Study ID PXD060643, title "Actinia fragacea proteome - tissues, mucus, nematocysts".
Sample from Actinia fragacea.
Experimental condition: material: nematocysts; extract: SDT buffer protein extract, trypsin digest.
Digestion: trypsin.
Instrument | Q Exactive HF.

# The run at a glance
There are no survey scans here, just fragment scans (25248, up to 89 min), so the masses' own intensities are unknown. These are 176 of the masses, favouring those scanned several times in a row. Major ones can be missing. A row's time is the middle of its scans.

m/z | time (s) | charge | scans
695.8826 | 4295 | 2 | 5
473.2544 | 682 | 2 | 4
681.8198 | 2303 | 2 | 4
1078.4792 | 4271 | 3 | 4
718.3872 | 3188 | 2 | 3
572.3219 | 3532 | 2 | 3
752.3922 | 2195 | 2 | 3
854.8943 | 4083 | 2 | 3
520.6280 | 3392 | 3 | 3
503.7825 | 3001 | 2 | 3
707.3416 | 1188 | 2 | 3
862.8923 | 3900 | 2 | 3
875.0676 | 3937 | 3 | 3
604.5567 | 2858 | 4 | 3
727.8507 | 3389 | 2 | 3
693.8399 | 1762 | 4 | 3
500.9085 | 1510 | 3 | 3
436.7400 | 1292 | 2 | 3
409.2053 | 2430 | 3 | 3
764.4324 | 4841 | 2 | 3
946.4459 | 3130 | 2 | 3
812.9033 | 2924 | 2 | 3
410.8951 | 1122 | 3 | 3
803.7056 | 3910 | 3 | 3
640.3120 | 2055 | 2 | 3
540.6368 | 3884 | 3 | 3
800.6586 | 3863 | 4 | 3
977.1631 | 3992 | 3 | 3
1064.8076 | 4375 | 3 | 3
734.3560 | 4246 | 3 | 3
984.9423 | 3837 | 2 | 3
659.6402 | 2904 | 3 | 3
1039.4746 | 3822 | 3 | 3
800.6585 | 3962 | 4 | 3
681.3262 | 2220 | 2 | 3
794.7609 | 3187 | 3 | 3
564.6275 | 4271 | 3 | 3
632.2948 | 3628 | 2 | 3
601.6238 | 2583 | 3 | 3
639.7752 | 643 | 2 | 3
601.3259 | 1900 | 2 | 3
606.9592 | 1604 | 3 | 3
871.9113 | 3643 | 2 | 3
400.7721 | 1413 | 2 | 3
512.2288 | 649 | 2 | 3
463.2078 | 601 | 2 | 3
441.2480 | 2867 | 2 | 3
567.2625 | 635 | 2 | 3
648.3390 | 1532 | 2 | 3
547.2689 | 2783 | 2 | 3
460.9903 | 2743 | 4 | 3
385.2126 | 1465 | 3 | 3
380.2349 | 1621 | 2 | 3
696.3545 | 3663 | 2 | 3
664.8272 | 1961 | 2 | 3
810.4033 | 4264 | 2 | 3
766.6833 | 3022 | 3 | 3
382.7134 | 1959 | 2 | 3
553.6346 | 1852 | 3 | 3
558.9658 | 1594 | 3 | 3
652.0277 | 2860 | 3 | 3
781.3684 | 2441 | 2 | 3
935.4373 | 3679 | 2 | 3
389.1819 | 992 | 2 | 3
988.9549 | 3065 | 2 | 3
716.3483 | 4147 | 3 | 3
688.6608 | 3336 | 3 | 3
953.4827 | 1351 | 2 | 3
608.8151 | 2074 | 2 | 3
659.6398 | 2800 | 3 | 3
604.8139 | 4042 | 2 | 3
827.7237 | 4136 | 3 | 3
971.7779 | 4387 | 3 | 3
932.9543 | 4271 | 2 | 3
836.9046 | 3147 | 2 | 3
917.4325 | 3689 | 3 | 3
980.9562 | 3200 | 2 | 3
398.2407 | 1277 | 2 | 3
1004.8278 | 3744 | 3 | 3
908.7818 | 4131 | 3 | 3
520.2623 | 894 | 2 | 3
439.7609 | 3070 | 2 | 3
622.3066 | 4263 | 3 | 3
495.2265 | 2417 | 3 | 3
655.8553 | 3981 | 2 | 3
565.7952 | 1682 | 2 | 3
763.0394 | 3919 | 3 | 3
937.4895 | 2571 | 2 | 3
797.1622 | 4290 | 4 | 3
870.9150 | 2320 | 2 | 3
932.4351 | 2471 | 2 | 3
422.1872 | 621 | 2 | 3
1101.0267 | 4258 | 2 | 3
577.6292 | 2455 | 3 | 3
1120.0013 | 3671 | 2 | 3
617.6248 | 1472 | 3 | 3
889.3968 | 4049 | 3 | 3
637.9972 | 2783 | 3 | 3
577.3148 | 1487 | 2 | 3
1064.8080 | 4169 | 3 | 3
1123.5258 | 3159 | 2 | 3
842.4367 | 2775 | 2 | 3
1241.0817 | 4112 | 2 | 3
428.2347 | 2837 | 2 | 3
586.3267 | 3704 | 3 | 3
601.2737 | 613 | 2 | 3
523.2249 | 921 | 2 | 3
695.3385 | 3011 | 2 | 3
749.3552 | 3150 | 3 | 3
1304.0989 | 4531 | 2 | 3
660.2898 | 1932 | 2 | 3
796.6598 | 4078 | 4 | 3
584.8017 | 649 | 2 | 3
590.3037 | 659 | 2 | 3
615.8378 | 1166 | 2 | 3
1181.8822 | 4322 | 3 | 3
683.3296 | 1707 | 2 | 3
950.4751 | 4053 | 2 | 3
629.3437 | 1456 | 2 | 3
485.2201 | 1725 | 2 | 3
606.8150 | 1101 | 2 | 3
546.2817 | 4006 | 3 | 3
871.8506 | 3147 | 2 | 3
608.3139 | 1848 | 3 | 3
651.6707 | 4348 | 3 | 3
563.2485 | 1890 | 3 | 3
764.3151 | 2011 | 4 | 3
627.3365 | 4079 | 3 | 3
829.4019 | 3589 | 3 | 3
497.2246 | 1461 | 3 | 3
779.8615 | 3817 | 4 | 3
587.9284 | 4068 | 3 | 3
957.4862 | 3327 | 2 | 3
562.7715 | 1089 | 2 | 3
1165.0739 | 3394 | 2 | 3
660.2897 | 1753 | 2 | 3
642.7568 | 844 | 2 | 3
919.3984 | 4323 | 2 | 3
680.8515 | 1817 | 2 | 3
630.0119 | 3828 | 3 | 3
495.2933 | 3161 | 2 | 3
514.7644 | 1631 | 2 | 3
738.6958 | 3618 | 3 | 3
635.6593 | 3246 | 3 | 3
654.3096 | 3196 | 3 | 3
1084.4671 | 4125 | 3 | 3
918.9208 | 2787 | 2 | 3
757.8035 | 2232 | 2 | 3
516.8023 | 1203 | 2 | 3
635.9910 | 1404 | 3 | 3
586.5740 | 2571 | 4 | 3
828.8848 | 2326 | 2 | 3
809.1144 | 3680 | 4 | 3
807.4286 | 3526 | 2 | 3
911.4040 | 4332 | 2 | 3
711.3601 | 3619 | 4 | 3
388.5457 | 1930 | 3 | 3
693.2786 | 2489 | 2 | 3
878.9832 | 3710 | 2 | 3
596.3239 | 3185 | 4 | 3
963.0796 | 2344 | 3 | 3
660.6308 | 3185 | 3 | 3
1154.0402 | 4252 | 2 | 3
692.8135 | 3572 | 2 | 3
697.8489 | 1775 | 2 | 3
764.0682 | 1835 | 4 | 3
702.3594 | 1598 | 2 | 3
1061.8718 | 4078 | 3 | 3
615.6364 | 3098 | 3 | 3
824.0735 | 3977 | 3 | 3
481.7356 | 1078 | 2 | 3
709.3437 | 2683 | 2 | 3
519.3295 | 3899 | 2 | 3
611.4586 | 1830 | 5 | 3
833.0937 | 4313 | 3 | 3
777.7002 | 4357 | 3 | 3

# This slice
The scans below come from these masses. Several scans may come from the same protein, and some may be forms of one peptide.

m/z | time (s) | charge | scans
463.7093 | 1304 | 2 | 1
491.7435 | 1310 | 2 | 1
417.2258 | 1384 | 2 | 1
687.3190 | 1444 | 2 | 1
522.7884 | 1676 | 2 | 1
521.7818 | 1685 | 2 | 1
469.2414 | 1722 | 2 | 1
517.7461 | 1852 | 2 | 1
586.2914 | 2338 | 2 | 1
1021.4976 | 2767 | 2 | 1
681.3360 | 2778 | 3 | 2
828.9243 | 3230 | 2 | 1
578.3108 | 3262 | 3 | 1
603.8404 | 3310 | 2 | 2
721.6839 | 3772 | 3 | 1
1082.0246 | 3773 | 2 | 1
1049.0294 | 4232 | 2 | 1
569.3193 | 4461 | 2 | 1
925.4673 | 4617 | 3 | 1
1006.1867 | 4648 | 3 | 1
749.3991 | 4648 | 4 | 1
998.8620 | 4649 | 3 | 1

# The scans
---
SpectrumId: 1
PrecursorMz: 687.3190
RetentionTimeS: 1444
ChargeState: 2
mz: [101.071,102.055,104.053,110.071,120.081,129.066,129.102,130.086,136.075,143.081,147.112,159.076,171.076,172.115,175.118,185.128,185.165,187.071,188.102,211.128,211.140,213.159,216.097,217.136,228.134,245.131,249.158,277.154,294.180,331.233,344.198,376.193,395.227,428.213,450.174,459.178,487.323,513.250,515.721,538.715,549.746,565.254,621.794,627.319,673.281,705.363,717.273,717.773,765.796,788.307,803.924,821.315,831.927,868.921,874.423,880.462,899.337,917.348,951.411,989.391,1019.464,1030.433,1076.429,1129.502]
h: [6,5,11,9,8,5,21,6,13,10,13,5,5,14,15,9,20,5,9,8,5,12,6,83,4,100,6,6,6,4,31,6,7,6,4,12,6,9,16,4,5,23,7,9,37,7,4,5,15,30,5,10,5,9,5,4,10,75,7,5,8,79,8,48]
Peak labels: immonium E (102.055), immonium M (104.053), immonium H (110.071), y1+ (175.118), internal LV-CO (185.165), internal LV (213.159), a2+ (217.136), b2+ (245.131), b3+ (344.198), y3+ (376.193), y7-H2O++ (450.174), y7++ (459.178), y4+ (513.250), y8++ (515.721), y9++ (565.254), y10++ (621.794), y5+ (673.281), y6+ (788.307), y7-H2O+ (899.337), y7+ (917.348), y8+ (1030.433), y9+ (1129.502)
Candidate: MLVIEDC[+57.0215]HNSR (very strong, 99%)
Source protein: T-complex protein 1 subunit epsilon (LOC116295640, A0A6P8I3I3, Actinia tenebrosa)

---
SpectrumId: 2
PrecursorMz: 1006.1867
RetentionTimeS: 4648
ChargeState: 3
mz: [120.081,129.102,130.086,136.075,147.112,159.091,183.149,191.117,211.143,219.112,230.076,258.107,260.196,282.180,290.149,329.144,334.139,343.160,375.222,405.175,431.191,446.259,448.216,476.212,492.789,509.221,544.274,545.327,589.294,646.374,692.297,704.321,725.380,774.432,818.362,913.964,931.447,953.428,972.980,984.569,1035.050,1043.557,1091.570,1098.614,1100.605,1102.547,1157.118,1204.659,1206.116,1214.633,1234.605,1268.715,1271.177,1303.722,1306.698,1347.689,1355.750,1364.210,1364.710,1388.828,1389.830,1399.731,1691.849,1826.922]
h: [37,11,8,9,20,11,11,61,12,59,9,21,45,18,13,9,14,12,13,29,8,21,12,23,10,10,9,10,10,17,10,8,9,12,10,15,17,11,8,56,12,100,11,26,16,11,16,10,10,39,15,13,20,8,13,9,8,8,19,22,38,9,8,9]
Peak labels: immonium F (120.081), y1-H2O+ (129.102), y1-NH3+ (130.086), y1+ (147.112), internal IP-CO (183.149), a2+ (191.117), internal IP (211.143), b2+ (219.112), internal DN (230.076), internal ADA (258.107), y2+ (260.196), internal PLA (282.180), b3+ (290.149), internal FAD (334.139), internal LDN (343.160), y3+ (375.222), b4+ (405.175), y4+ (446.259), a5+ (448.216), b5+ (476.212), y9++ (492.789), y5+ (545.327), b6+ (589.294), y6+ (646.374), b7+ (704.321), y7+ (774.432), b8+ (818.362), b9+ (931.447), y9+ (984.569), y20-NH3++ (1035.050), y20++ (1043.557), y10+ (1098.614), y22++ (1157.118), y23-NH3++ (1206.116), y23++ (1214.633), y12+ (1268.715), y24++ (1271.177), y25++ (1306.698), y13+ (1355.750), y26++ (1364.210), y26++ 13C (1364.710), y27++ (1399.731), y16+ (1691.849)
Candidate: AFADALDNIPLALAENSGLNPIQTVADIK with a sodium ion in place of a proton (+21.982 Da); the site is not settled (strong, 90%)
Source protein: T-complex protein 1 subunit epsilon (LOC116295640, A0A6P8I3I3, Actinia tenebrosa)

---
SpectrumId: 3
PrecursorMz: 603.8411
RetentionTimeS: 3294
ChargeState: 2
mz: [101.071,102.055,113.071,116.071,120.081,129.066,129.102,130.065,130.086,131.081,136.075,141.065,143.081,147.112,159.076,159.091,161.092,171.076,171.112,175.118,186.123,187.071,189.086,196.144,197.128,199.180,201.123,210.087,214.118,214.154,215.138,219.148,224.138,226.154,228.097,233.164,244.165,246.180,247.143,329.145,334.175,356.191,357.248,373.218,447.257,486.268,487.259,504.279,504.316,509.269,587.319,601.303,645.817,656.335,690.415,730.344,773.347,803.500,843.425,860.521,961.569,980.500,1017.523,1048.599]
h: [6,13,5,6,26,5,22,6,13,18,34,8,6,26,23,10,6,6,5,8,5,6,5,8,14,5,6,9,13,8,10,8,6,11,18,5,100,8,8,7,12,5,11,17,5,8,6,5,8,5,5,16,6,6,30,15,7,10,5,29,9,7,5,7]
Peak labels: immonium F (120.081), y1-H2O+ (129.102), y1-NH3+ (130.086), a2+ (131.081), b2-H2O+ (141.065), y1+ (147.112), b2+ (159.076), internal ST-CO (161.092), internal ST-H2O (171.076), internal GL (171.112), internal ST (189.086), internal LS (201.123), internal VF-CO (219.148), y2-H2O+ (226.154), b3-H2O+ (228.097), y2+ (244.165), internal VF (247.143), b4-H2O+ (329.145), internal SVF (334.175), y3+ (357.248), internal LSVF (447.257), y4+ (504.316), y6+ (690.415), y7+ (803.500), y8+ (860.521), y9+ (961.569), y10+ (1048.599)
Candidate: ASSTGLSVFIPK (very strong, 99%)
Source protein: dCMP deaminase (LOC116286949, A0A6P8H219, Actinia tenebrosa)

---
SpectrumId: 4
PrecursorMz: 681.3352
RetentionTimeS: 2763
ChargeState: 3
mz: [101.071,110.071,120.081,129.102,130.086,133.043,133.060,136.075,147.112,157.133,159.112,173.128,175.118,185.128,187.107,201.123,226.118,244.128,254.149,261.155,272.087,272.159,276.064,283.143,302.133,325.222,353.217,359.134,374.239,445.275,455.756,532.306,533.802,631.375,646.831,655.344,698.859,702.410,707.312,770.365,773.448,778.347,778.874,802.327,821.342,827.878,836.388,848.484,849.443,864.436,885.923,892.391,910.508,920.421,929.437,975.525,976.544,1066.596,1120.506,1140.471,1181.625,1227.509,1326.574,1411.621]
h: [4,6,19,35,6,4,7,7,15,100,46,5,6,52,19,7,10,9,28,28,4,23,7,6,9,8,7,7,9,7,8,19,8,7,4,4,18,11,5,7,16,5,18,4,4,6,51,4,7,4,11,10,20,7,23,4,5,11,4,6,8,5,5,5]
Peak labels: immonium Q (101.071), immonium H (110.071), y1-H2O+ (129.102), y1-NH3+ (130.086), immonium C(cam) (133.043), y1+ (147.112), a2+ (157.133), internal SV-CO (159.112), internal LS-CO (173.128), b2+ (185.128), internal SV (187.107), internal LS (201.123), y2-NH3+ (244.128), b3-H2O+ (254.149), y2+ (261.155), b3+ (272.159), internal DC[+57.0215] (276.064), internal SVD (302.133), b4-H2O+ (353.217), y3+ (374.239), y4+ (445.275), y9++ (455.756), y5+ (532.306), y11++ (533.802), y6+ (631.375), y13-NH3++ (646.831), y13++ (655.344), y14++ (698.859), y7+ (702.410), y15-NH3++ (770.365), y8+ (773.448), y15++ (778.874), y16-NH3++ (827.878), y16++ (836.388), y17++ (885.923), y9+ (910.508), y18++ (929.437), y11+ (1066.596), y12+ (1181.625), b14+ (1411.621)
Candidate: ALSVDC[+57.0215]SQDGVHAAVSALNK (very strong, 99%)
Source protein: dCMP deaminase (LOC116286949, A0A6P8H219, Actinia tenebrosa)

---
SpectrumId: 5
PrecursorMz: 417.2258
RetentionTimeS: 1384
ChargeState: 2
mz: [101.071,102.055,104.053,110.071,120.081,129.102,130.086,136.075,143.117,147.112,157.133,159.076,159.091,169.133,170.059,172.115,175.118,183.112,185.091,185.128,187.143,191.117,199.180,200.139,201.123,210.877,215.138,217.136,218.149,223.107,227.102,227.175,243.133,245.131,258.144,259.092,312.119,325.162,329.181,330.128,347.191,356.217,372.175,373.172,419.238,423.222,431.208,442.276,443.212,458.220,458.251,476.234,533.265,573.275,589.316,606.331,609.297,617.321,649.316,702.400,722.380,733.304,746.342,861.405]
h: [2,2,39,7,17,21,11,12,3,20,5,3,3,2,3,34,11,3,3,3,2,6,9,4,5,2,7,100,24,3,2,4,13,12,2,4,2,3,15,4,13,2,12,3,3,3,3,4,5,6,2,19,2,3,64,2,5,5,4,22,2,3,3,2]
Peak labels: immonium E (102.055), immonium M (104.053), y1-H2O+ (129.102), y1-NH3+ (130.086), y1+ (147.112), internal II-CO (199.180), y2-H2O+ (200.139), y2-NH3+ (201.123), internal IE-CO (215.138), a2+ (217.136), y2+ (218.149), internal II (227.175), internal IE (243.133), b2+ (245.131), internal EE (259.092), internal EEA-H2O (312.119), y3-H2O+ (329.181), internal EEA (330.128), y3+ (347.191), internal IIE (356.217), internal IEE (372.175), internal IEEA (443.212), y4-H2O+ (458.220), y4+ (476.234), y5+ (589.316), y6+ (702.400)
Candidate: MIIEEAK (strong, 95%)
Source protein: T-complex protein 1 subunit epsilon (LOC116295640, A0A6P8I3I3, Actinia tenebrosa)

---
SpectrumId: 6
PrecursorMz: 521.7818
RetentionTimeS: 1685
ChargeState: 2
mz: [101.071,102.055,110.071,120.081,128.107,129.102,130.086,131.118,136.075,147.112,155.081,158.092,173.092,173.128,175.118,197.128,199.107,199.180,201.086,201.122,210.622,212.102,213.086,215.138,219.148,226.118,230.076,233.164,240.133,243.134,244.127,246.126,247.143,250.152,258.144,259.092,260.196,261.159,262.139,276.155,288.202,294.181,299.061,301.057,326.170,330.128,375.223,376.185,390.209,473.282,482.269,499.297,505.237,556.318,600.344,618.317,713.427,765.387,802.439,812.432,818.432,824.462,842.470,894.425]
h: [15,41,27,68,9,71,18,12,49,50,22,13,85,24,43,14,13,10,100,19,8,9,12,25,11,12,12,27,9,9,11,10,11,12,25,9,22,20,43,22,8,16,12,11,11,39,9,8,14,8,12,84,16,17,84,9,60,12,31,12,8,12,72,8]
Peak labels: immonium E (102.055), y1-NH3+ (158.092), a2+ (173.092), y1+ (175.118), b2+ (201.086), y4++ (250.152), y2+ (288.202), b3+ (330.128), y4-NH3+ (482.269), y4+ (499.297), y5+ (600.344), y6+ (713.427), y7-H2O+ (824.462), y7+ (842.470)
Candidate: AEEITPNIR (very strong, 99%)
Source protein: Signal recognition particle subunit SRP68 (LOC116307455, A0A6P8J9Q9, Actinia tenebrosa)

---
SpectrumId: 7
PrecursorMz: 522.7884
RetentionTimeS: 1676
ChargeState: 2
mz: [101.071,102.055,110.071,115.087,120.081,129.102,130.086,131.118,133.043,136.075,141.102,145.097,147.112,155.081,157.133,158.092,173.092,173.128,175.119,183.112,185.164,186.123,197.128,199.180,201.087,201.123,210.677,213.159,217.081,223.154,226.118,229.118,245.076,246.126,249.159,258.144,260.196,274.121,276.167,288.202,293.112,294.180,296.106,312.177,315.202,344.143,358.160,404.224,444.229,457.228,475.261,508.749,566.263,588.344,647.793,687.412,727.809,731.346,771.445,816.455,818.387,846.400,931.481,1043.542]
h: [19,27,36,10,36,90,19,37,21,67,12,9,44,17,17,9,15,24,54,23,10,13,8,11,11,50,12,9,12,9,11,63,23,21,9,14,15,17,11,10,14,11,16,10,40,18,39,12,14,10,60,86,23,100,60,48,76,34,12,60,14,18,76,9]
Peak labels: immonium Q (101.071), immonium E (102.055), y1-NH3+ (158.092), y1+ (175.119), a2+ (201.123), b2+ (229.118), y2+ (276.167), internal DEV (344.143), b3+ (358.160), y3+ (404.224), b4+ (457.228), y4+ (475.261), y5+ (588.344), y6+ (687.412), y7+ (816.455), y8+ (931.481)
Candidate: IDEVLAQTR (very strong, 99%)
Source protein: Signal recognition particle subunit SRP68 (LOC116307455, A0A6P8J9Q9, Actinia tenebrosa)

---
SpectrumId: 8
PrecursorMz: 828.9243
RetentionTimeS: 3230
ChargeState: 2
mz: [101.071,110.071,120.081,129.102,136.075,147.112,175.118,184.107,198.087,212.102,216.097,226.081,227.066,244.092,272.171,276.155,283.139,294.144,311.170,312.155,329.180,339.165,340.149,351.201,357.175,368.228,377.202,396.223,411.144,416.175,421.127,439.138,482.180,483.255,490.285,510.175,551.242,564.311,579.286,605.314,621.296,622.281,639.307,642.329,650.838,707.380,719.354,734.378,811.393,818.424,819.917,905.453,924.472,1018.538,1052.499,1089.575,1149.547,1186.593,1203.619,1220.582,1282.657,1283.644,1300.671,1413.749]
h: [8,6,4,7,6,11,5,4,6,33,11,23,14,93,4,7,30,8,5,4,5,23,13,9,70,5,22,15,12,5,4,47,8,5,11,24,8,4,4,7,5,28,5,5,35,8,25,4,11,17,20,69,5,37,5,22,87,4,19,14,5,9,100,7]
Peak labels: a1+ (101.071), y1-H2O+ (129.102), y1+ (147.112), internal PN-CO (184.107), internal PN (212.102), a2+ (216.097), b2-H2O+ (226.081), b2-NH3+ (227.066), b2+ (244.092), y2+ (276.155), internal PNA (283.139), a3+ (329.180), b3-H2O+ (339.165), b3-NH3+ (340.149), b3+ (357.175), y3+ (377.202), internal LPNA (396.223), internal SVND (416.175), internal PNALS (483.255), y4+ (490.285), b5-NH3+ (551.242), y5+ (605.314), b6-H2O+ (621.296), b6-NH3+ (622.281), b6+ (639.307), y12-NH3++ (642.329), y12++ (650.838), y13++ (707.380), y6+ (719.354), b7-H2O+ (734.378), y7+ (818.424), prec-H2O++ (819.917), y8+ (905.453), y9+ (1018.538), y10+ (1089.575), b11-H2O+ (1149.547), y11-NH3+ (1186.593), y11+ (1203.619), y12-H2O+ (1282.657), y12-NH3+ (1283.644), y12+ (1300.671), y13+ (1413.749)
Candidate: QDLPNALSVNDITEK (very strong, 99%)
Source protein: ADP-ribosylation factor (LOC116306480, A0A6P8IYZ8, Actinia tenebrosa)

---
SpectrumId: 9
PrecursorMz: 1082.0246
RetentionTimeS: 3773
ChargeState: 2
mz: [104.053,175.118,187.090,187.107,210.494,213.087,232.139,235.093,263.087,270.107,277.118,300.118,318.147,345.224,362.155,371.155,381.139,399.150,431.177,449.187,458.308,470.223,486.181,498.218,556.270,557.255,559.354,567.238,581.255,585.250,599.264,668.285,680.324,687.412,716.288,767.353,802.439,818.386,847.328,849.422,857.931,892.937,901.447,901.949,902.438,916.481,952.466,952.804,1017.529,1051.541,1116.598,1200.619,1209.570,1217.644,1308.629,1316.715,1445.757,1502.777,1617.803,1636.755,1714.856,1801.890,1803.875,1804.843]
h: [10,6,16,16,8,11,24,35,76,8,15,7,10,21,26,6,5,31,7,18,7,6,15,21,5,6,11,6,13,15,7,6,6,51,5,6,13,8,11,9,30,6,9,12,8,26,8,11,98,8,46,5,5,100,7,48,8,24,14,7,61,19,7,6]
Peak labels: immonium M (104.053), y1+ (175.118), internal VS (187.107), internal PD (213.087), y2+ (232.139), a2+ (235.093), b2+ (263.087), internal PDG (270.107), internal SPD (300.118), internal MVS (318.147), y3+ (345.224), b3+ (362.155), internal PDGE (399.150), b4-H2O+ (431.177), b4+ (449.187), y4+ (458.308), internal PDGEV (498.218), y5+ (559.354), internal PDGEVT (599.264), y7+ (687.412), y8+ (802.439), b8+ (847.328), y17-NH3++ (849.422), y17++ (857.931), y18-NH3++ (892.937), y18++ (901.447), y18++ 13C (901.949), y9+ (916.481), y10+ (1017.529), y11+ (1116.598), y12-NH3+ (1200.619), y12+ (1217.644), y13+ (1316.715), y14+ (1445.757), y15+ (1502.777), y16+ (1617.803), y17+ (1714.856), y18+ (1801.890)
Candidate: MMVSPDGEVTVTNDGATILGR (very strong, 99%)
Source protein: T-complex protein 1 subunit epsilon (LOC116295640, A0A6P8I3I3, Actinia tenebrosa)

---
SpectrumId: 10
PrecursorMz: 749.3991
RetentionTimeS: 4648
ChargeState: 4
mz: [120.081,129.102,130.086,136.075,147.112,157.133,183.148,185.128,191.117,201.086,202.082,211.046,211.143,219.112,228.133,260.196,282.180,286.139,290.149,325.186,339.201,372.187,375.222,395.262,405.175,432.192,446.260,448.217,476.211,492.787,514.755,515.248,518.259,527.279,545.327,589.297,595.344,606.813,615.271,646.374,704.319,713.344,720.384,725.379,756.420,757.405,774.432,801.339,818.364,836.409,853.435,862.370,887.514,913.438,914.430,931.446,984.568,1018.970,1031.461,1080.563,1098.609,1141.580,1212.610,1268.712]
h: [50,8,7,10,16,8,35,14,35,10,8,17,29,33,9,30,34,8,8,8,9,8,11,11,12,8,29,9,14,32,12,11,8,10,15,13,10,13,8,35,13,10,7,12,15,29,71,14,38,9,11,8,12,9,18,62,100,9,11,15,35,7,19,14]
Relative to scan 2, this peptide measures about 21.97 Da lighter. Recurring here: that scan's y4+, y5+, y6+, y7+, y9+, y9++, y10+ and y12+.
Peak labels: immonium F (120.081), y1-H2O+ (129.102), y1-NH3+ (130.086), y1+ (147.112), internal AL-CO (157.133), internal IP-CO (183.148), internal AL (185.128), a2+ (191.117), internal AE (201.086), internal NS (202.082), internal IP (211.143), b2+ (219.112), internal NI (228.133), y2+ (260.196), internal PLA (282.180), internal VAD (286.139), b3+ (290.149), internal NIP (325.186), internal PIQ (339.201), internal NSGL (372.187), y3+ (375.222), internal IPLA (395.262), b4+ (405.175), y4+ (446.260), a5+ (448.217), b5+ (476.211), y9++ (492.787), y5+ (545.327), b6+ (589.297), internal PLALAE (595.344), y6+ (646.374), b7+ (704.319), y7-H2O+ (756.420), y7-NH3+ (757.405), y7+ (774.432), b8-NH3+ (801.339), b8+ (818.364), y8+ (887.514), b9-H2O+ (913.438), b9-NH3+ (914.430), b9+ (931.446), y9+ (984.568), y10+ (1098.609), b11+ (1141.580), b12+ (1212.610), y12+ (1268.712)
Candidate: AFADALDNIPLALAENSGLNPIQTVADIK (very strong, 99%)
Source protein: T-complex protein 1 subunit epsilon (LOC116295640, A0A6P8I3I3, Actinia tenebrosa)

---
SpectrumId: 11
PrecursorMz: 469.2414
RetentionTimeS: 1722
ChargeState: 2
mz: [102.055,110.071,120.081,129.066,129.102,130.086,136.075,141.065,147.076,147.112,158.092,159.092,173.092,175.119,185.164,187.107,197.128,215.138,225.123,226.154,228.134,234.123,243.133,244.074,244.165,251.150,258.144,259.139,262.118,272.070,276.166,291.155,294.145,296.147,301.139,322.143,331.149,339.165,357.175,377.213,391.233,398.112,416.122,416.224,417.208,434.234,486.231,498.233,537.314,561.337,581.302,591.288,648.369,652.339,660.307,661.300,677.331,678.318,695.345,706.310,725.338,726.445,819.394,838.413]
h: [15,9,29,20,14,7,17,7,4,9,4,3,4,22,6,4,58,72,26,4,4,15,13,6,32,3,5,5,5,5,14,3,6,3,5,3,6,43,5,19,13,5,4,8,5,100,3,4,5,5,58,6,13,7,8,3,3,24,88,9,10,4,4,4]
Peak labels: a1+ (102.055), immonium F (120.081), y1-NH3+ (158.092), y1+ (175.119), a2+ (215.138), b2-H2O+ (225.123), internal LN (228.134), internal NF-CO (234.123), b2+ (243.133), y2-NH3+ (259.139), internal NF (262.118), y2+ (276.166), y5++ (291.155), b3-H2O+ (339.165), b3+ (357.175), y3+ (377.213), y4-H2O+ (416.224), y4-NH3+ (417.208), y4+ (434.234), b4-H2O+ (486.231), y5+ (581.302), y6-H2O+ (677.331), y6-NH3+ (678.318), y6+ (695.345)
Candidate: ELNFGTTR (very strong, 99%)
Source protein: T-complex protein 1 subunit epsilon (LOC116295640, A0A6P8I3I3, Actinia tenebrosa)

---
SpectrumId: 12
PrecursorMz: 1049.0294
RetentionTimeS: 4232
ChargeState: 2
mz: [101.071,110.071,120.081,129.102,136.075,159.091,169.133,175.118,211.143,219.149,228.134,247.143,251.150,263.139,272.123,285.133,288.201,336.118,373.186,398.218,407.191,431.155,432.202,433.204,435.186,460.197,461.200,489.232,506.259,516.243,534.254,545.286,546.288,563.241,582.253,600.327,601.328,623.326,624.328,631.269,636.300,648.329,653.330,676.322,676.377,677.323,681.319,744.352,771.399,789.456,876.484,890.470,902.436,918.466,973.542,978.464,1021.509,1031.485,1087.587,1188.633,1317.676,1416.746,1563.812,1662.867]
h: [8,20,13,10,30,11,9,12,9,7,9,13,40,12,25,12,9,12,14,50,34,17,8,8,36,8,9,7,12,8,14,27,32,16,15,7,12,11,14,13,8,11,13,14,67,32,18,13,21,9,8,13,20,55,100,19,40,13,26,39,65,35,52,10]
Peak labels: immonium Q (101.071), immonium F (120.081), a2+ (129.102), immonium Y (136.075), y1+ (175.118), internal LP (211.143), internal VF-CO (219.149), internal VF (247.143), internal YV (263.139), b3+ (272.123), y2+ (288.201), internal GDY (336.118), a4+ (407.191), b4+ (435.186), a5+ (506.259), b5-H2O+ (516.243), b5+ (534.254), a6+ (653.330), y5+ (676.377), b6+ (681.319), y6+ (789.456), y7+ (876.484), y8+ (973.542), y9+ (1087.587), y10+ (1188.633), y11+ (1317.676), y12+ (1416.746), y13+ (1563.812), y14+ (1662.867)
Candidate: VGDYVFVETNPSLPYQIR (strong, 90%)
Source protein: Metastasis-associated protein MTA3-like isoform X1 (LOC116291109, A0A6P8HGJ9, Actinia tenebrosa)

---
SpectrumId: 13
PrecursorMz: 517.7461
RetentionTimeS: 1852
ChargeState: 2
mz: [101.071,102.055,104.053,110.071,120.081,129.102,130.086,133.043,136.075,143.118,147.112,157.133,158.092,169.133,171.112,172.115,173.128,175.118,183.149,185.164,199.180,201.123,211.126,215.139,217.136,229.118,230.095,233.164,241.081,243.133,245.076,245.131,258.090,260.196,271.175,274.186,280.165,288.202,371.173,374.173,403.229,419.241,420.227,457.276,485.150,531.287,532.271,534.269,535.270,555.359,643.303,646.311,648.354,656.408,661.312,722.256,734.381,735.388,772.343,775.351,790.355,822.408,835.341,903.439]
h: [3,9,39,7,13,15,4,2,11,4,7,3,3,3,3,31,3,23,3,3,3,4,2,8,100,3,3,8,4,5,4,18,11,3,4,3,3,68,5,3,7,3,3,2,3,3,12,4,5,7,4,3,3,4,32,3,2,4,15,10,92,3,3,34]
Peak labels: immonium E (102.055), immonium M (104.053), y1-NH3+ (158.092), y1+ (175.118), internal DL-CO (201.123), internal LE-CO (215.139), a2+ (217.136), internal DL (229.118), internal LE (243.133), internal ED (245.076), b2+ (245.131), y2-NH3+ (271.175), y2+ (288.202), b3+ (374.173), y3+ (403.229), y4+ (532.271), y5-H2O+ (643.303), y5+ (661.312), y6-H2O+ (772.343), y6+ (790.355), y7+ (903.439)
Candidate: MLEEEDLR (very strong, 99%)
Source protein: ADP-ribosylation factor (LOC116306480, A0A6P8IYZ8, Actinia tenebrosa)
Further peaks fit a co-eluting peptide: KGTAVNNESIDIMR, 3+, precursor 516.60. Ions: y3+ (419.241), b5+ (457.276), y4+ (534.269), y6+ (734.381)

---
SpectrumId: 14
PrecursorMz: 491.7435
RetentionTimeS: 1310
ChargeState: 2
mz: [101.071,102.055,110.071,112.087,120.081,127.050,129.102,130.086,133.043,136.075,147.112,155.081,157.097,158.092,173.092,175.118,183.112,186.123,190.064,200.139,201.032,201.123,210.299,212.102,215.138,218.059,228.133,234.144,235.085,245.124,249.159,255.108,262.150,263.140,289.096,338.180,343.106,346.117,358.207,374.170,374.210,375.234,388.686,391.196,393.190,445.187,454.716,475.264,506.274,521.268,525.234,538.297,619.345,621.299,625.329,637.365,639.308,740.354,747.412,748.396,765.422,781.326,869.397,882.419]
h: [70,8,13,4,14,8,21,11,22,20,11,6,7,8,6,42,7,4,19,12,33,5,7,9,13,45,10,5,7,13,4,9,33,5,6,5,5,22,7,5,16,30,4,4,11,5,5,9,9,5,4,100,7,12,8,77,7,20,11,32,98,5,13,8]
Peak labels: immonium Q (101.071), immonium R-NH3 (112.087), immonium C(cam) (133.043), immonium Y (136.075), y1-NH3+ (158.092), y1+ (175.118), internal LS-H2O (183.112), a2+ (190.064), internal QV-CO (200.139), internal LS (201.123), b2+ (218.059), internal QV (228.133), y2-NH3+ (245.124), y2+ (262.150), internal VY (263.140), internal C[+57.0215]Q (289.096), b3+ (346.117), y3-NH3+ (358.207), y6-H2O++ (374.210), y3+ (375.234), internal QVY (391.196), b4+ (445.187), y7-NH3++ (454.716), y4-NH3+ (521.268), y4+ (538.297), y5+ (637.365), y6-H2O+ (747.412), y6-NH3+ (748.396), y6+ (765.422)
Candidate: GC[+57.0215]QVYLSR (very strong, 99%)
Source protein: dCMP deaminase (LOC116286949, A0A6P8H219, Actinia tenebrosa)

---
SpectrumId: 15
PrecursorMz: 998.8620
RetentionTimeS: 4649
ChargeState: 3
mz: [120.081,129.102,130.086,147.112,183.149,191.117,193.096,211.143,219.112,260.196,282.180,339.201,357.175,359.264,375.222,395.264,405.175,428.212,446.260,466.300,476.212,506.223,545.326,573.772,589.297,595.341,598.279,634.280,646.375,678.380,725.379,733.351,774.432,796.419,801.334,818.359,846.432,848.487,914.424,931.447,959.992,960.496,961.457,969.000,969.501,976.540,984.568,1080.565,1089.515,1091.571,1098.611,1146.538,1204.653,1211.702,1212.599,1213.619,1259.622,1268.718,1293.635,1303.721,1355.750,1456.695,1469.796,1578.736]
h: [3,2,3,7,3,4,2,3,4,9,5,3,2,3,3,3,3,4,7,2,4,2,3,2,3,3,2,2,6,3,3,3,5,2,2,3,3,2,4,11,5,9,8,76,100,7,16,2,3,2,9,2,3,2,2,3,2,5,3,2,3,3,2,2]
Same neutral mass as scan 10, at another charge and at about the same time. The peaks in common include scan 10's y3+, y4+, y5+, y6+, y7+, y9+, y10+ and y12+.
Peak labels: immonium F (120.081), y1-H2O+ (129.102), y1-NH3+ (130.086), y1+ (147.112), a2+ (191.117), b2+ (219.112), y2+ (260.196), internal PLA (282.180), internal PIQ (339.201), y3+ (375.222), internal IPLA (395.264), b4+ (405.175), internal LAEN (428.212), y4+ (446.260), internal PLALA (466.300), b5+ (476.212), y5+ (545.326), b6+ (589.297), internal PLALAE (595.341), y6+ (646.375), y13++ (678.380), y7+ (774.432), b8-NH3+ (801.334), b8+ (818.359), b9-NH3+ (914.424), b9+ (931.447), y9+ (984.568), y10+ (1098.611), y11+ (1211.702), y12+ (1268.718), y13+ (1355.750), y14+ (1469.796)
Candidate: AFADALDNIPLALAENSGLNPIQTVADIK (very strong, 99%)
Source protein: T-complex protein 1 subunit epsilon (LOC116295640, A0A6P8I3I3, Actinia tenebrosa)

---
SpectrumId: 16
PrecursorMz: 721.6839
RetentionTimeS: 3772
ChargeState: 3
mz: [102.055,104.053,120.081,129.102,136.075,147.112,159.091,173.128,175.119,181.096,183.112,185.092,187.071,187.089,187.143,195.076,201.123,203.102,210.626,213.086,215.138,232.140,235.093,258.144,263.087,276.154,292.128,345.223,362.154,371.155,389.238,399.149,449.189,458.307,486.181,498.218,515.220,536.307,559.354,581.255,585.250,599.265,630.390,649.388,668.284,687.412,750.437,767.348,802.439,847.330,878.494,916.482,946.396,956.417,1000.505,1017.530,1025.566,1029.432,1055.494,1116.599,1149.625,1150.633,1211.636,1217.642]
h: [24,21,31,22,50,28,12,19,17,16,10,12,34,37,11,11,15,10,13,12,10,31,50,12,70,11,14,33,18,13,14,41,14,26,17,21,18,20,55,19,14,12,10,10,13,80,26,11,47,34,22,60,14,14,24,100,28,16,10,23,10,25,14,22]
Same neutral mass as scan 9, in a different charge state and at about the same time. Shared peaks include scan 9's y4+, y5+, y7+, y8+, y9+, y10+, y11+ and y12+.
Peak labels: immonium E (102.055), immonium M (104.053), internal VT-CO (173.128), y1+ (175.119), internal VT-H2O (183.112), internal SP (185.092), internal GE (187.071), internal TI-CO (187.143), internal VT (201.123), internal PD (213.086), internal TI (215.138), y2+ (232.140), a2+ (235.093), b2+ (263.087), y3+ (345.223), b3+ (362.154), internal PDGE (399.149), b4+ (449.189), y4+ (458.307), internal PDGEV (498.218), y5+ (559.354), internal PDGEVT (599.265), y6+ (630.390), y7+ (687.412), y8+ (802.439), b8+ (847.330), y9+ (916.482), b9+ (946.396), y10-NH3+ (1000.505), y10+ (1017.530), b10-H2O+ (1029.432), y11+ (1116.599), y12+ (1217.642)
Candidate: MMVSPDGEVTVTNDGATILGR (very strong, 99%)
Source protein: T-complex protein 1 subunit epsilon (LOC116295640, A0A6P8I3I3, Actinia tenebrosa)

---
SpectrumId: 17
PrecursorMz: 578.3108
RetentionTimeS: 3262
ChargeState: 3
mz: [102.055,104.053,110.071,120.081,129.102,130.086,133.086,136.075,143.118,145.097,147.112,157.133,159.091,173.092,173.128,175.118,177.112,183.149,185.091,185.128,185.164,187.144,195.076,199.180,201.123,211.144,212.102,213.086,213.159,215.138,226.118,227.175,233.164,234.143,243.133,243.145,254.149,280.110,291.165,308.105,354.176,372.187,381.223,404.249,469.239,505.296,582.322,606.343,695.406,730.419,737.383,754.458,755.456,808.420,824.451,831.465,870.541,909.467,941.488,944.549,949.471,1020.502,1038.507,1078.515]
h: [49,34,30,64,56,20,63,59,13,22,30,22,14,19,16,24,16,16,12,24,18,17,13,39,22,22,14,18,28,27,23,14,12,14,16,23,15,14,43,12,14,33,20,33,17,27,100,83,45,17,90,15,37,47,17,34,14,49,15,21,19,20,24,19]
Peak labels: immonium E (102.055), immonium M (104.053), y1-H2O+ (129.102), y1-NH3+ (130.086), internal TA-CO (145.097), y1+ (147.112), internal TA (173.092), internal PL-CO (183.149), internal TL-CO (187.144), internal LI-CO (199.180), internal PL (211.144), internal TL (215.138), b2-NH3+ (226.118), internal LI (227.175), y2+ (234.143), internal IE (243.133), b2+ (243.145), y3+ (291.165), b3-H2O+ (354.176), b3+ (372.187), y4+ (404.249), b4+ (469.239), y5+ (505.296), b5+ (582.322), y6+ (606.343), b6+ (695.406), y7+ (737.383), y8+ (808.420), b7+ (824.451), y9+ (909.467), y10-H2O+ (1020.502), y10+ (1038.507)
Candidate: NKEPLIETAMTTLGSK (very strong, 99%)
Source protein: T-complex protein 1 subunit epsilon (LOC116295640, A0A6P8I3I3, Actinia tenebrosa)

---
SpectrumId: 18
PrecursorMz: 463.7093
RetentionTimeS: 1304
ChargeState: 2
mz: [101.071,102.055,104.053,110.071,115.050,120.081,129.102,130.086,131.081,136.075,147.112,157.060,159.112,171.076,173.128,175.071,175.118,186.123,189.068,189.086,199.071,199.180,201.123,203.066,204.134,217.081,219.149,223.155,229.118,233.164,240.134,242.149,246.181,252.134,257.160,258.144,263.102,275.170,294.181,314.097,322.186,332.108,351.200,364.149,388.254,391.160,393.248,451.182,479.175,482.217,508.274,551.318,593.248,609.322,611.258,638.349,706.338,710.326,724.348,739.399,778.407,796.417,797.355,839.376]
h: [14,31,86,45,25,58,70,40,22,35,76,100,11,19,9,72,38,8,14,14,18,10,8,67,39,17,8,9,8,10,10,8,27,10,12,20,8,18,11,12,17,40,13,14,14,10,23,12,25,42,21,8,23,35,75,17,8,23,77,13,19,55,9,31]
Peak labels: immonium F (120.081), y1-H2O+ (129.102), y1-NH3+ (130.086), y1+ (147.112), a2+ (175.071), b2+ (203.066), y2+ (246.181), internal DDT-H2O (314.097), internal DDT (332.108), internal TDF (364.149), y3+ (393.248), internal DTDF (479.175), y4+ (508.274), y5+ (609.322), y6-H2O+ (706.338), y6+ (724.348), y7+ (839.376)
Candidate: SDDTDFVK (very strong, 99%)
Source protein: Uncharacterized protein LOC116288480 isoform X1 (LOC116288480, A0A6P8H6L8, Actinia tenebrosa)

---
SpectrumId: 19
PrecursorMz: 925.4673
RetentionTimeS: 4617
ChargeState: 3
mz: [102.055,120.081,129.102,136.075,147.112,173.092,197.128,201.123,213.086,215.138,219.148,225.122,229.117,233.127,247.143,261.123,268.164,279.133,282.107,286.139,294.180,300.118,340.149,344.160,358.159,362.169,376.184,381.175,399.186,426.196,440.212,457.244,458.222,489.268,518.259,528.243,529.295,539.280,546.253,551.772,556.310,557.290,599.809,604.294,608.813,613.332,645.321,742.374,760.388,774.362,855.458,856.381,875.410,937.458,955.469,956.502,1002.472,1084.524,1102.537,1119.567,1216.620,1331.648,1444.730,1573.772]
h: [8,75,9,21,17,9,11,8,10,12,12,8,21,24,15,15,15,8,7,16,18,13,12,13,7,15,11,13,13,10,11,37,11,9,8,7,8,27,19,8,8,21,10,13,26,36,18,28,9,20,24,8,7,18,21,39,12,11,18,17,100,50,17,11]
Peak labels: immonium E (102.055), immonium F (120.081), y1-H2O+ (129.102), immonium Y (136.075), y1+ (147.112), b2+ (173.092), internal VP (197.128), internal VE-CO (201.123), internal PD (213.086), internal TI (215.138), internal VF-CO (219.148), internal VE (229.117), internal PY-CO (233.127), internal VF (247.143), internal PY (261.123), b3-H2O+ (268.164), internal PDS-H2O (282.107), internal IGD (286.139), y2+ (294.180), internal PDS (300.118), internal EID-H2O (340.149), internal PYT-H2O (344.160), internal EID (358.159), internal PYT (362.169), internal FVE (376.184), internal VPDS (399.186), b5-H2O+ (440.212), y3+ (457.244), b5+ (458.222), internal FVEI (489.268), a6+ (529.295), b6-H2O+ (539.280), internal PDSVF (546.253), y9-NH3++ (551.772), y4+ (556.310), b6+ (557.290), y10-H2O++ (599.809), internal PYTLE (604.294), y10++ (608.813), y5+ (613.332), internal PDSVFV (645.321), y6+ (742.374), y7+ (855.458), b10-H2O+ (937.458), b10+ (955.469), y8+ (956.502), b11-H2O+ (1084.524), b11+ (1102.537), y9+ (1119.567), y10+ (1216.620), y11+ (1331.648), y12+ (1444.730), y13+ (1573.772)
Candidate: ATIGDVPDSVFVEIDPYTLEGVYFK (very strong, 99%)
Source protein: dCMP deaminase (LOC116286949, A0A6P8H219, Actinia tenebrosa)

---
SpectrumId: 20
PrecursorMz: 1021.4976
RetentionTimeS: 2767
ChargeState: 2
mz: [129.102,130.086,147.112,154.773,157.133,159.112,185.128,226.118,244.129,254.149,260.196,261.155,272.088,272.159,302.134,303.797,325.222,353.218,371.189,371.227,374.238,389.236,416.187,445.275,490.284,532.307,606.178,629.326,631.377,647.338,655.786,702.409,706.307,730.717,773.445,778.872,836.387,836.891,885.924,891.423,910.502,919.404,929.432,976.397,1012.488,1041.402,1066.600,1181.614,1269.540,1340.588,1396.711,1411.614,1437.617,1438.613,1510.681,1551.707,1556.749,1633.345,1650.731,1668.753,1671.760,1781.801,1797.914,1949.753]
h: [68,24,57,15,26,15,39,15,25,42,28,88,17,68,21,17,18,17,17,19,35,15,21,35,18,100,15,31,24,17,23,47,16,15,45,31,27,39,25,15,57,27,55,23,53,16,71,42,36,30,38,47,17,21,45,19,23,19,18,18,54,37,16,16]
The same neutral mass as scan 4, at another charge and at about the same time. Recurring here: scan 4's y8+, y9+, y11+, y12+, y15++, y16++, y17++ and y18++.
Peak labels: y1-H2O+ (129.102), y1-NH3+ (130.086), y1+ (147.112), a2+ (157.133), b2+ (185.128), y2-NH3+ (244.129), b3-H2O+ (254.149), y2+ (261.155), b3+ (272.159), internal SVD (302.134), b4-H2O+ (353.218), b4+ (371.227), y3+ (374.238), y4+ (445.275), y5+ (532.307), y6+ (631.377), y7+ (702.409), b14++ (706.307), y8+ (773.445), y15++ (778.872), y16++ (836.387), y16++ 13C (836.891), y17++ (885.924), b18++ (891.423), y9+ (910.502), y18++ (929.432), b9+ (976.397), prec-H2O++ (1012.488), y11+ (1066.600), y12+ (1181.614), b12+ (1269.540), b13+ (1340.588), y14+ (1396.711), b14+ (1411.614), b15+ (1510.681), y15+ (1556.749), b17-H2O+ (1650.731), b17+ (1668.753), y16+ (1671.760)
Candidate: ALSVDC[+57.0215]SQDGVHAAVSALNK (very strong, 99%)
Source protein: dCMP deaminase (LOC116286949, A0A6P8H219, Actinia tenebrosa)

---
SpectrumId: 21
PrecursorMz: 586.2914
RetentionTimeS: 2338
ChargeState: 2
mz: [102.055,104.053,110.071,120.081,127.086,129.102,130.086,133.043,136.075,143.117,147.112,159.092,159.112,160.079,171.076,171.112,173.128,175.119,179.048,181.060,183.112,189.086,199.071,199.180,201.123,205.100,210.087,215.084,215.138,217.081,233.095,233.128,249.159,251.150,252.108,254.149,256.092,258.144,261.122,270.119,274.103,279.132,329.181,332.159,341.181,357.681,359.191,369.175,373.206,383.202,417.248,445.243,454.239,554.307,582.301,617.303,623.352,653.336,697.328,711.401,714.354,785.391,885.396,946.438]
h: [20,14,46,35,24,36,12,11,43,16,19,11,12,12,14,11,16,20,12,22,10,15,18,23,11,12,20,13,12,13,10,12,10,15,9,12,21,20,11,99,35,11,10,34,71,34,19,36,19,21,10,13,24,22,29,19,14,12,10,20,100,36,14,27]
Peak labels: a1+ (102.055), immonium H (110.071), immonium Y (136.075), internal GL-CO (143.117), internal GL (171.112), a2+ (189.086), b2-H2O+ (199.071), b2+ (217.081), internal PY-CO (233.128), internal LH (251.150), y2-H2O+ (252.108), b3-H2O+ (256.092), internal SGL (258.144), internal PY (261.122), y2+ (270.119), b3+ (274.103), internal SGLA (329.181), internal APY (332.159), y6++ (357.681), b4-H2O+ (369.175), y3+ (383.202), internal LAPY (445.243), y4+ (454.239), internal PYALH (582.301), y5+ (617.303), y6-NH3+ (697.328), y6+ (714.354), y7+ (785.391)
Candidate: ESGLAPYALHN (very strong, 99%)
Source protein: Uncharacterized protein LOC116288480 isoform X1 (LOC116288480, A0A6P8H6L8, Actinia tenebrosa)

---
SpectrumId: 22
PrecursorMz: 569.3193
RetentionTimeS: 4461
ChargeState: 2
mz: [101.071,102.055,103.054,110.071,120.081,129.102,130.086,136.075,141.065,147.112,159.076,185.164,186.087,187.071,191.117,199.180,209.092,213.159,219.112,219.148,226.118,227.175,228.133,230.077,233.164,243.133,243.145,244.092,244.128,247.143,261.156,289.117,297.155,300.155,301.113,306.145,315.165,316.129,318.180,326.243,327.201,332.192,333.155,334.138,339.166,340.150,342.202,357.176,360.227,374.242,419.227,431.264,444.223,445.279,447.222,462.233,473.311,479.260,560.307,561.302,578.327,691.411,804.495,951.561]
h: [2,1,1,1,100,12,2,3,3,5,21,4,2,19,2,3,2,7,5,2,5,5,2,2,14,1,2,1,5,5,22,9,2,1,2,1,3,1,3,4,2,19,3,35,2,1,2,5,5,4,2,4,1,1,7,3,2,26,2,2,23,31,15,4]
Peak labels: immonium F (120.081), y1-H2O+ (129.102), y1-NH3+ (130.086), y1+ (147.112), a2+ (159.076), internal LV-CO (185.164), internal AN (186.087), b2+ (187.071), internal AF-CO (191.117), internal LL-CO (199.180), internal LV (213.159), internal AF (219.112), internal VF-CO (219.148), internal LL (227.175), y2-H2O+ (243.145), y2-NH3+ (244.128), internal VF (247.143), y2+ (261.156), a3+ (306.145), y3-NH3+ (315.165), b3-H2O+ (316.129), internal VFA (318.180), internal LLV (326.243), y3+ (332.192), internal FAN (333.155), b3+ (334.138), internal LVF (360.227), internal FLL (374.242), a4+ (419.227), internal LVFA (431.264), internal AFLL (445.279), b4+ (447.222), y4-NH3+ (462.233), internal FLLV (473.311), y4+ (479.260), b5+ (560.307), y5-NH3+ (561.302), y5+ (578.327), y6+ (691.411), y7+ (804.495), y8+ (951.561)
Candidate: DAFLLVFANK (very strong, 99%)
Source protein: ADP-ribosylation factor (LOC116306480, A0A6P8IYZ8, Actinia tenebrosa)

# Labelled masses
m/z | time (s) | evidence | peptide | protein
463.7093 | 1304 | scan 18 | SDDTDFVK | Uncharacterized protein LOC116288480 isoform X1 (A0A6P8H6L8)
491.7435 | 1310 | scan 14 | GC[+57.0215]QVYLSR | dCMP deaminase (A0A6P8H219)
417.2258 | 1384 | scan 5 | MIIEEAK | T-complex protein 1 subunit epsilon (A0A6P8I3I3)
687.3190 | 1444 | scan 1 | MLVIEDC[+57.0215]HNSR | T-complex protein 1 subunit epsilon (A0A6P8I3I3)
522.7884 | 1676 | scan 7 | IDEVLAQTR | Signal recognition particle subunit SRP68 (A0A6P8J9Q9)
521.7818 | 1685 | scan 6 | AEEITPNIR | Signal recognition particle subunit SRP68 (A0A6P8J9Q9)
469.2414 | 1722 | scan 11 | ELNFGTTR | T-complex protein 1 subunit epsilon (A0A6P8I3I3)
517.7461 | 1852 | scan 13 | MLEEEDLR | ADP-ribosylation factor (A0A6P8IYZ8)
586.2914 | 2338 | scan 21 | ESGLAPYALHN | Uncharacterized protein LOC116288480 isoform X1 (A0A6P8H6L8)
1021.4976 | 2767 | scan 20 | ALSVDC[+57.0215]SQDGVHAAVSALNK | dCMP deaminase (A0A6P8H219)
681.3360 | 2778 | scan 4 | ALSVDC[+57.0215]SQDGVHAAVSALNK | dCMP deaminase (A0A6P8H219)
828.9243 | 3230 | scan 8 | QDLPNALSVNDITEK | ADP-ribosylation factor (A0A6P8IYZ8)
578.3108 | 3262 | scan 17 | NKEPLIETAMTTLGSK | T-complex protein 1 subunit epsilon (A0A6P8I3I3)
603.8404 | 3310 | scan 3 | ASSTGLSVFIPK | dCMP deaminase (A0A6P8H219)
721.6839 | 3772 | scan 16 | MMVSPDGEVTVTNDGATILGR | T-complex protein 1 subunit epsilon (A0A6P8I3I3)
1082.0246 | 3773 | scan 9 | MMVSPDGEVTVTNDGATILGR | T-complex protein 1 subunit epsilon (A0A6P8I3I3)
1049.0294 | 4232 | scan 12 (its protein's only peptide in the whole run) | VGDYVFVETNPSLPYQIR | Metastasis-associated protein MTA3-like isoform X1 (A0A6P8HGJ9) (rests on one peptide)
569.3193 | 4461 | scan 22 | DAFLLVFANK | ADP-ribosylation factor (A0A6P8IYZ8)
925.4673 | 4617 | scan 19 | ATIGDVPDSVFVEIDPYTLEGVYFK | dCMP deaminase (A0A6P8H219)
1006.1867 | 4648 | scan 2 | AFADALDNIPLALAENSGLNPIQTVADIK, carrying a sodium ion in place of a proton (+21.982 Da) at an undetermined site | T-complex protein 1 subunit epsilon (A0A6P8I3I3)
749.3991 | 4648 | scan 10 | AFADALDNIPLALAENSGLNPIQTVADIK | T-complex protein 1 subunit epsilon (A0A6P8I3I3)
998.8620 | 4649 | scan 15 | AFADALDNIPLALAENSGLNPIQTVADIK | T-complex protein 1 subunit epsilon (A0A6P8I3I3)

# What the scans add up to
- Scans 1, 2, 5, 9, 10, 11, 15, 16 and 17: 6 peptides of T-complex protein 1 subunit epsilon (LOC116295640, A0A6P8I3I3, Actinia tenebrosa). These scans cover residues 66-86, 167-182, 367-374, 377-387, 399-405 and 456-484 of its 546 residues.
- Scans 3, 4, 14, 19 and 20: 4 peptides of dCMP deaminase (LOC116286949, A0A6P8H219, Actinia tenebrosa). These scans cover residues 98-117, 125-132, 174-185 and 263-287 of its 481 residues.
- Scans 6 and 7: 2 peptides of Signal recognition particle subunit SRP68 (LOC116307455, A0A6P8J9Q9, Actinia tenebrosa). These scans cover residues 207-215 and 251-259 of its 608 residues.
- Scans 8, 13 and 22: 3 peptides of ADP-ribosylation factor (LOC116306480, A0A6P8IYZ8, Actinia tenebrosa). These scans cover residues 110-142 of its 179 residues.
- Scans 18 and 21: 2 peptides of Uncharacterized protein LOC116288480 isoform X1 (LOC116288480, A0A6P8H6L8, Actinia tenebrosa). These scans cover residues 51-58 and 356-366 of its 366 residues.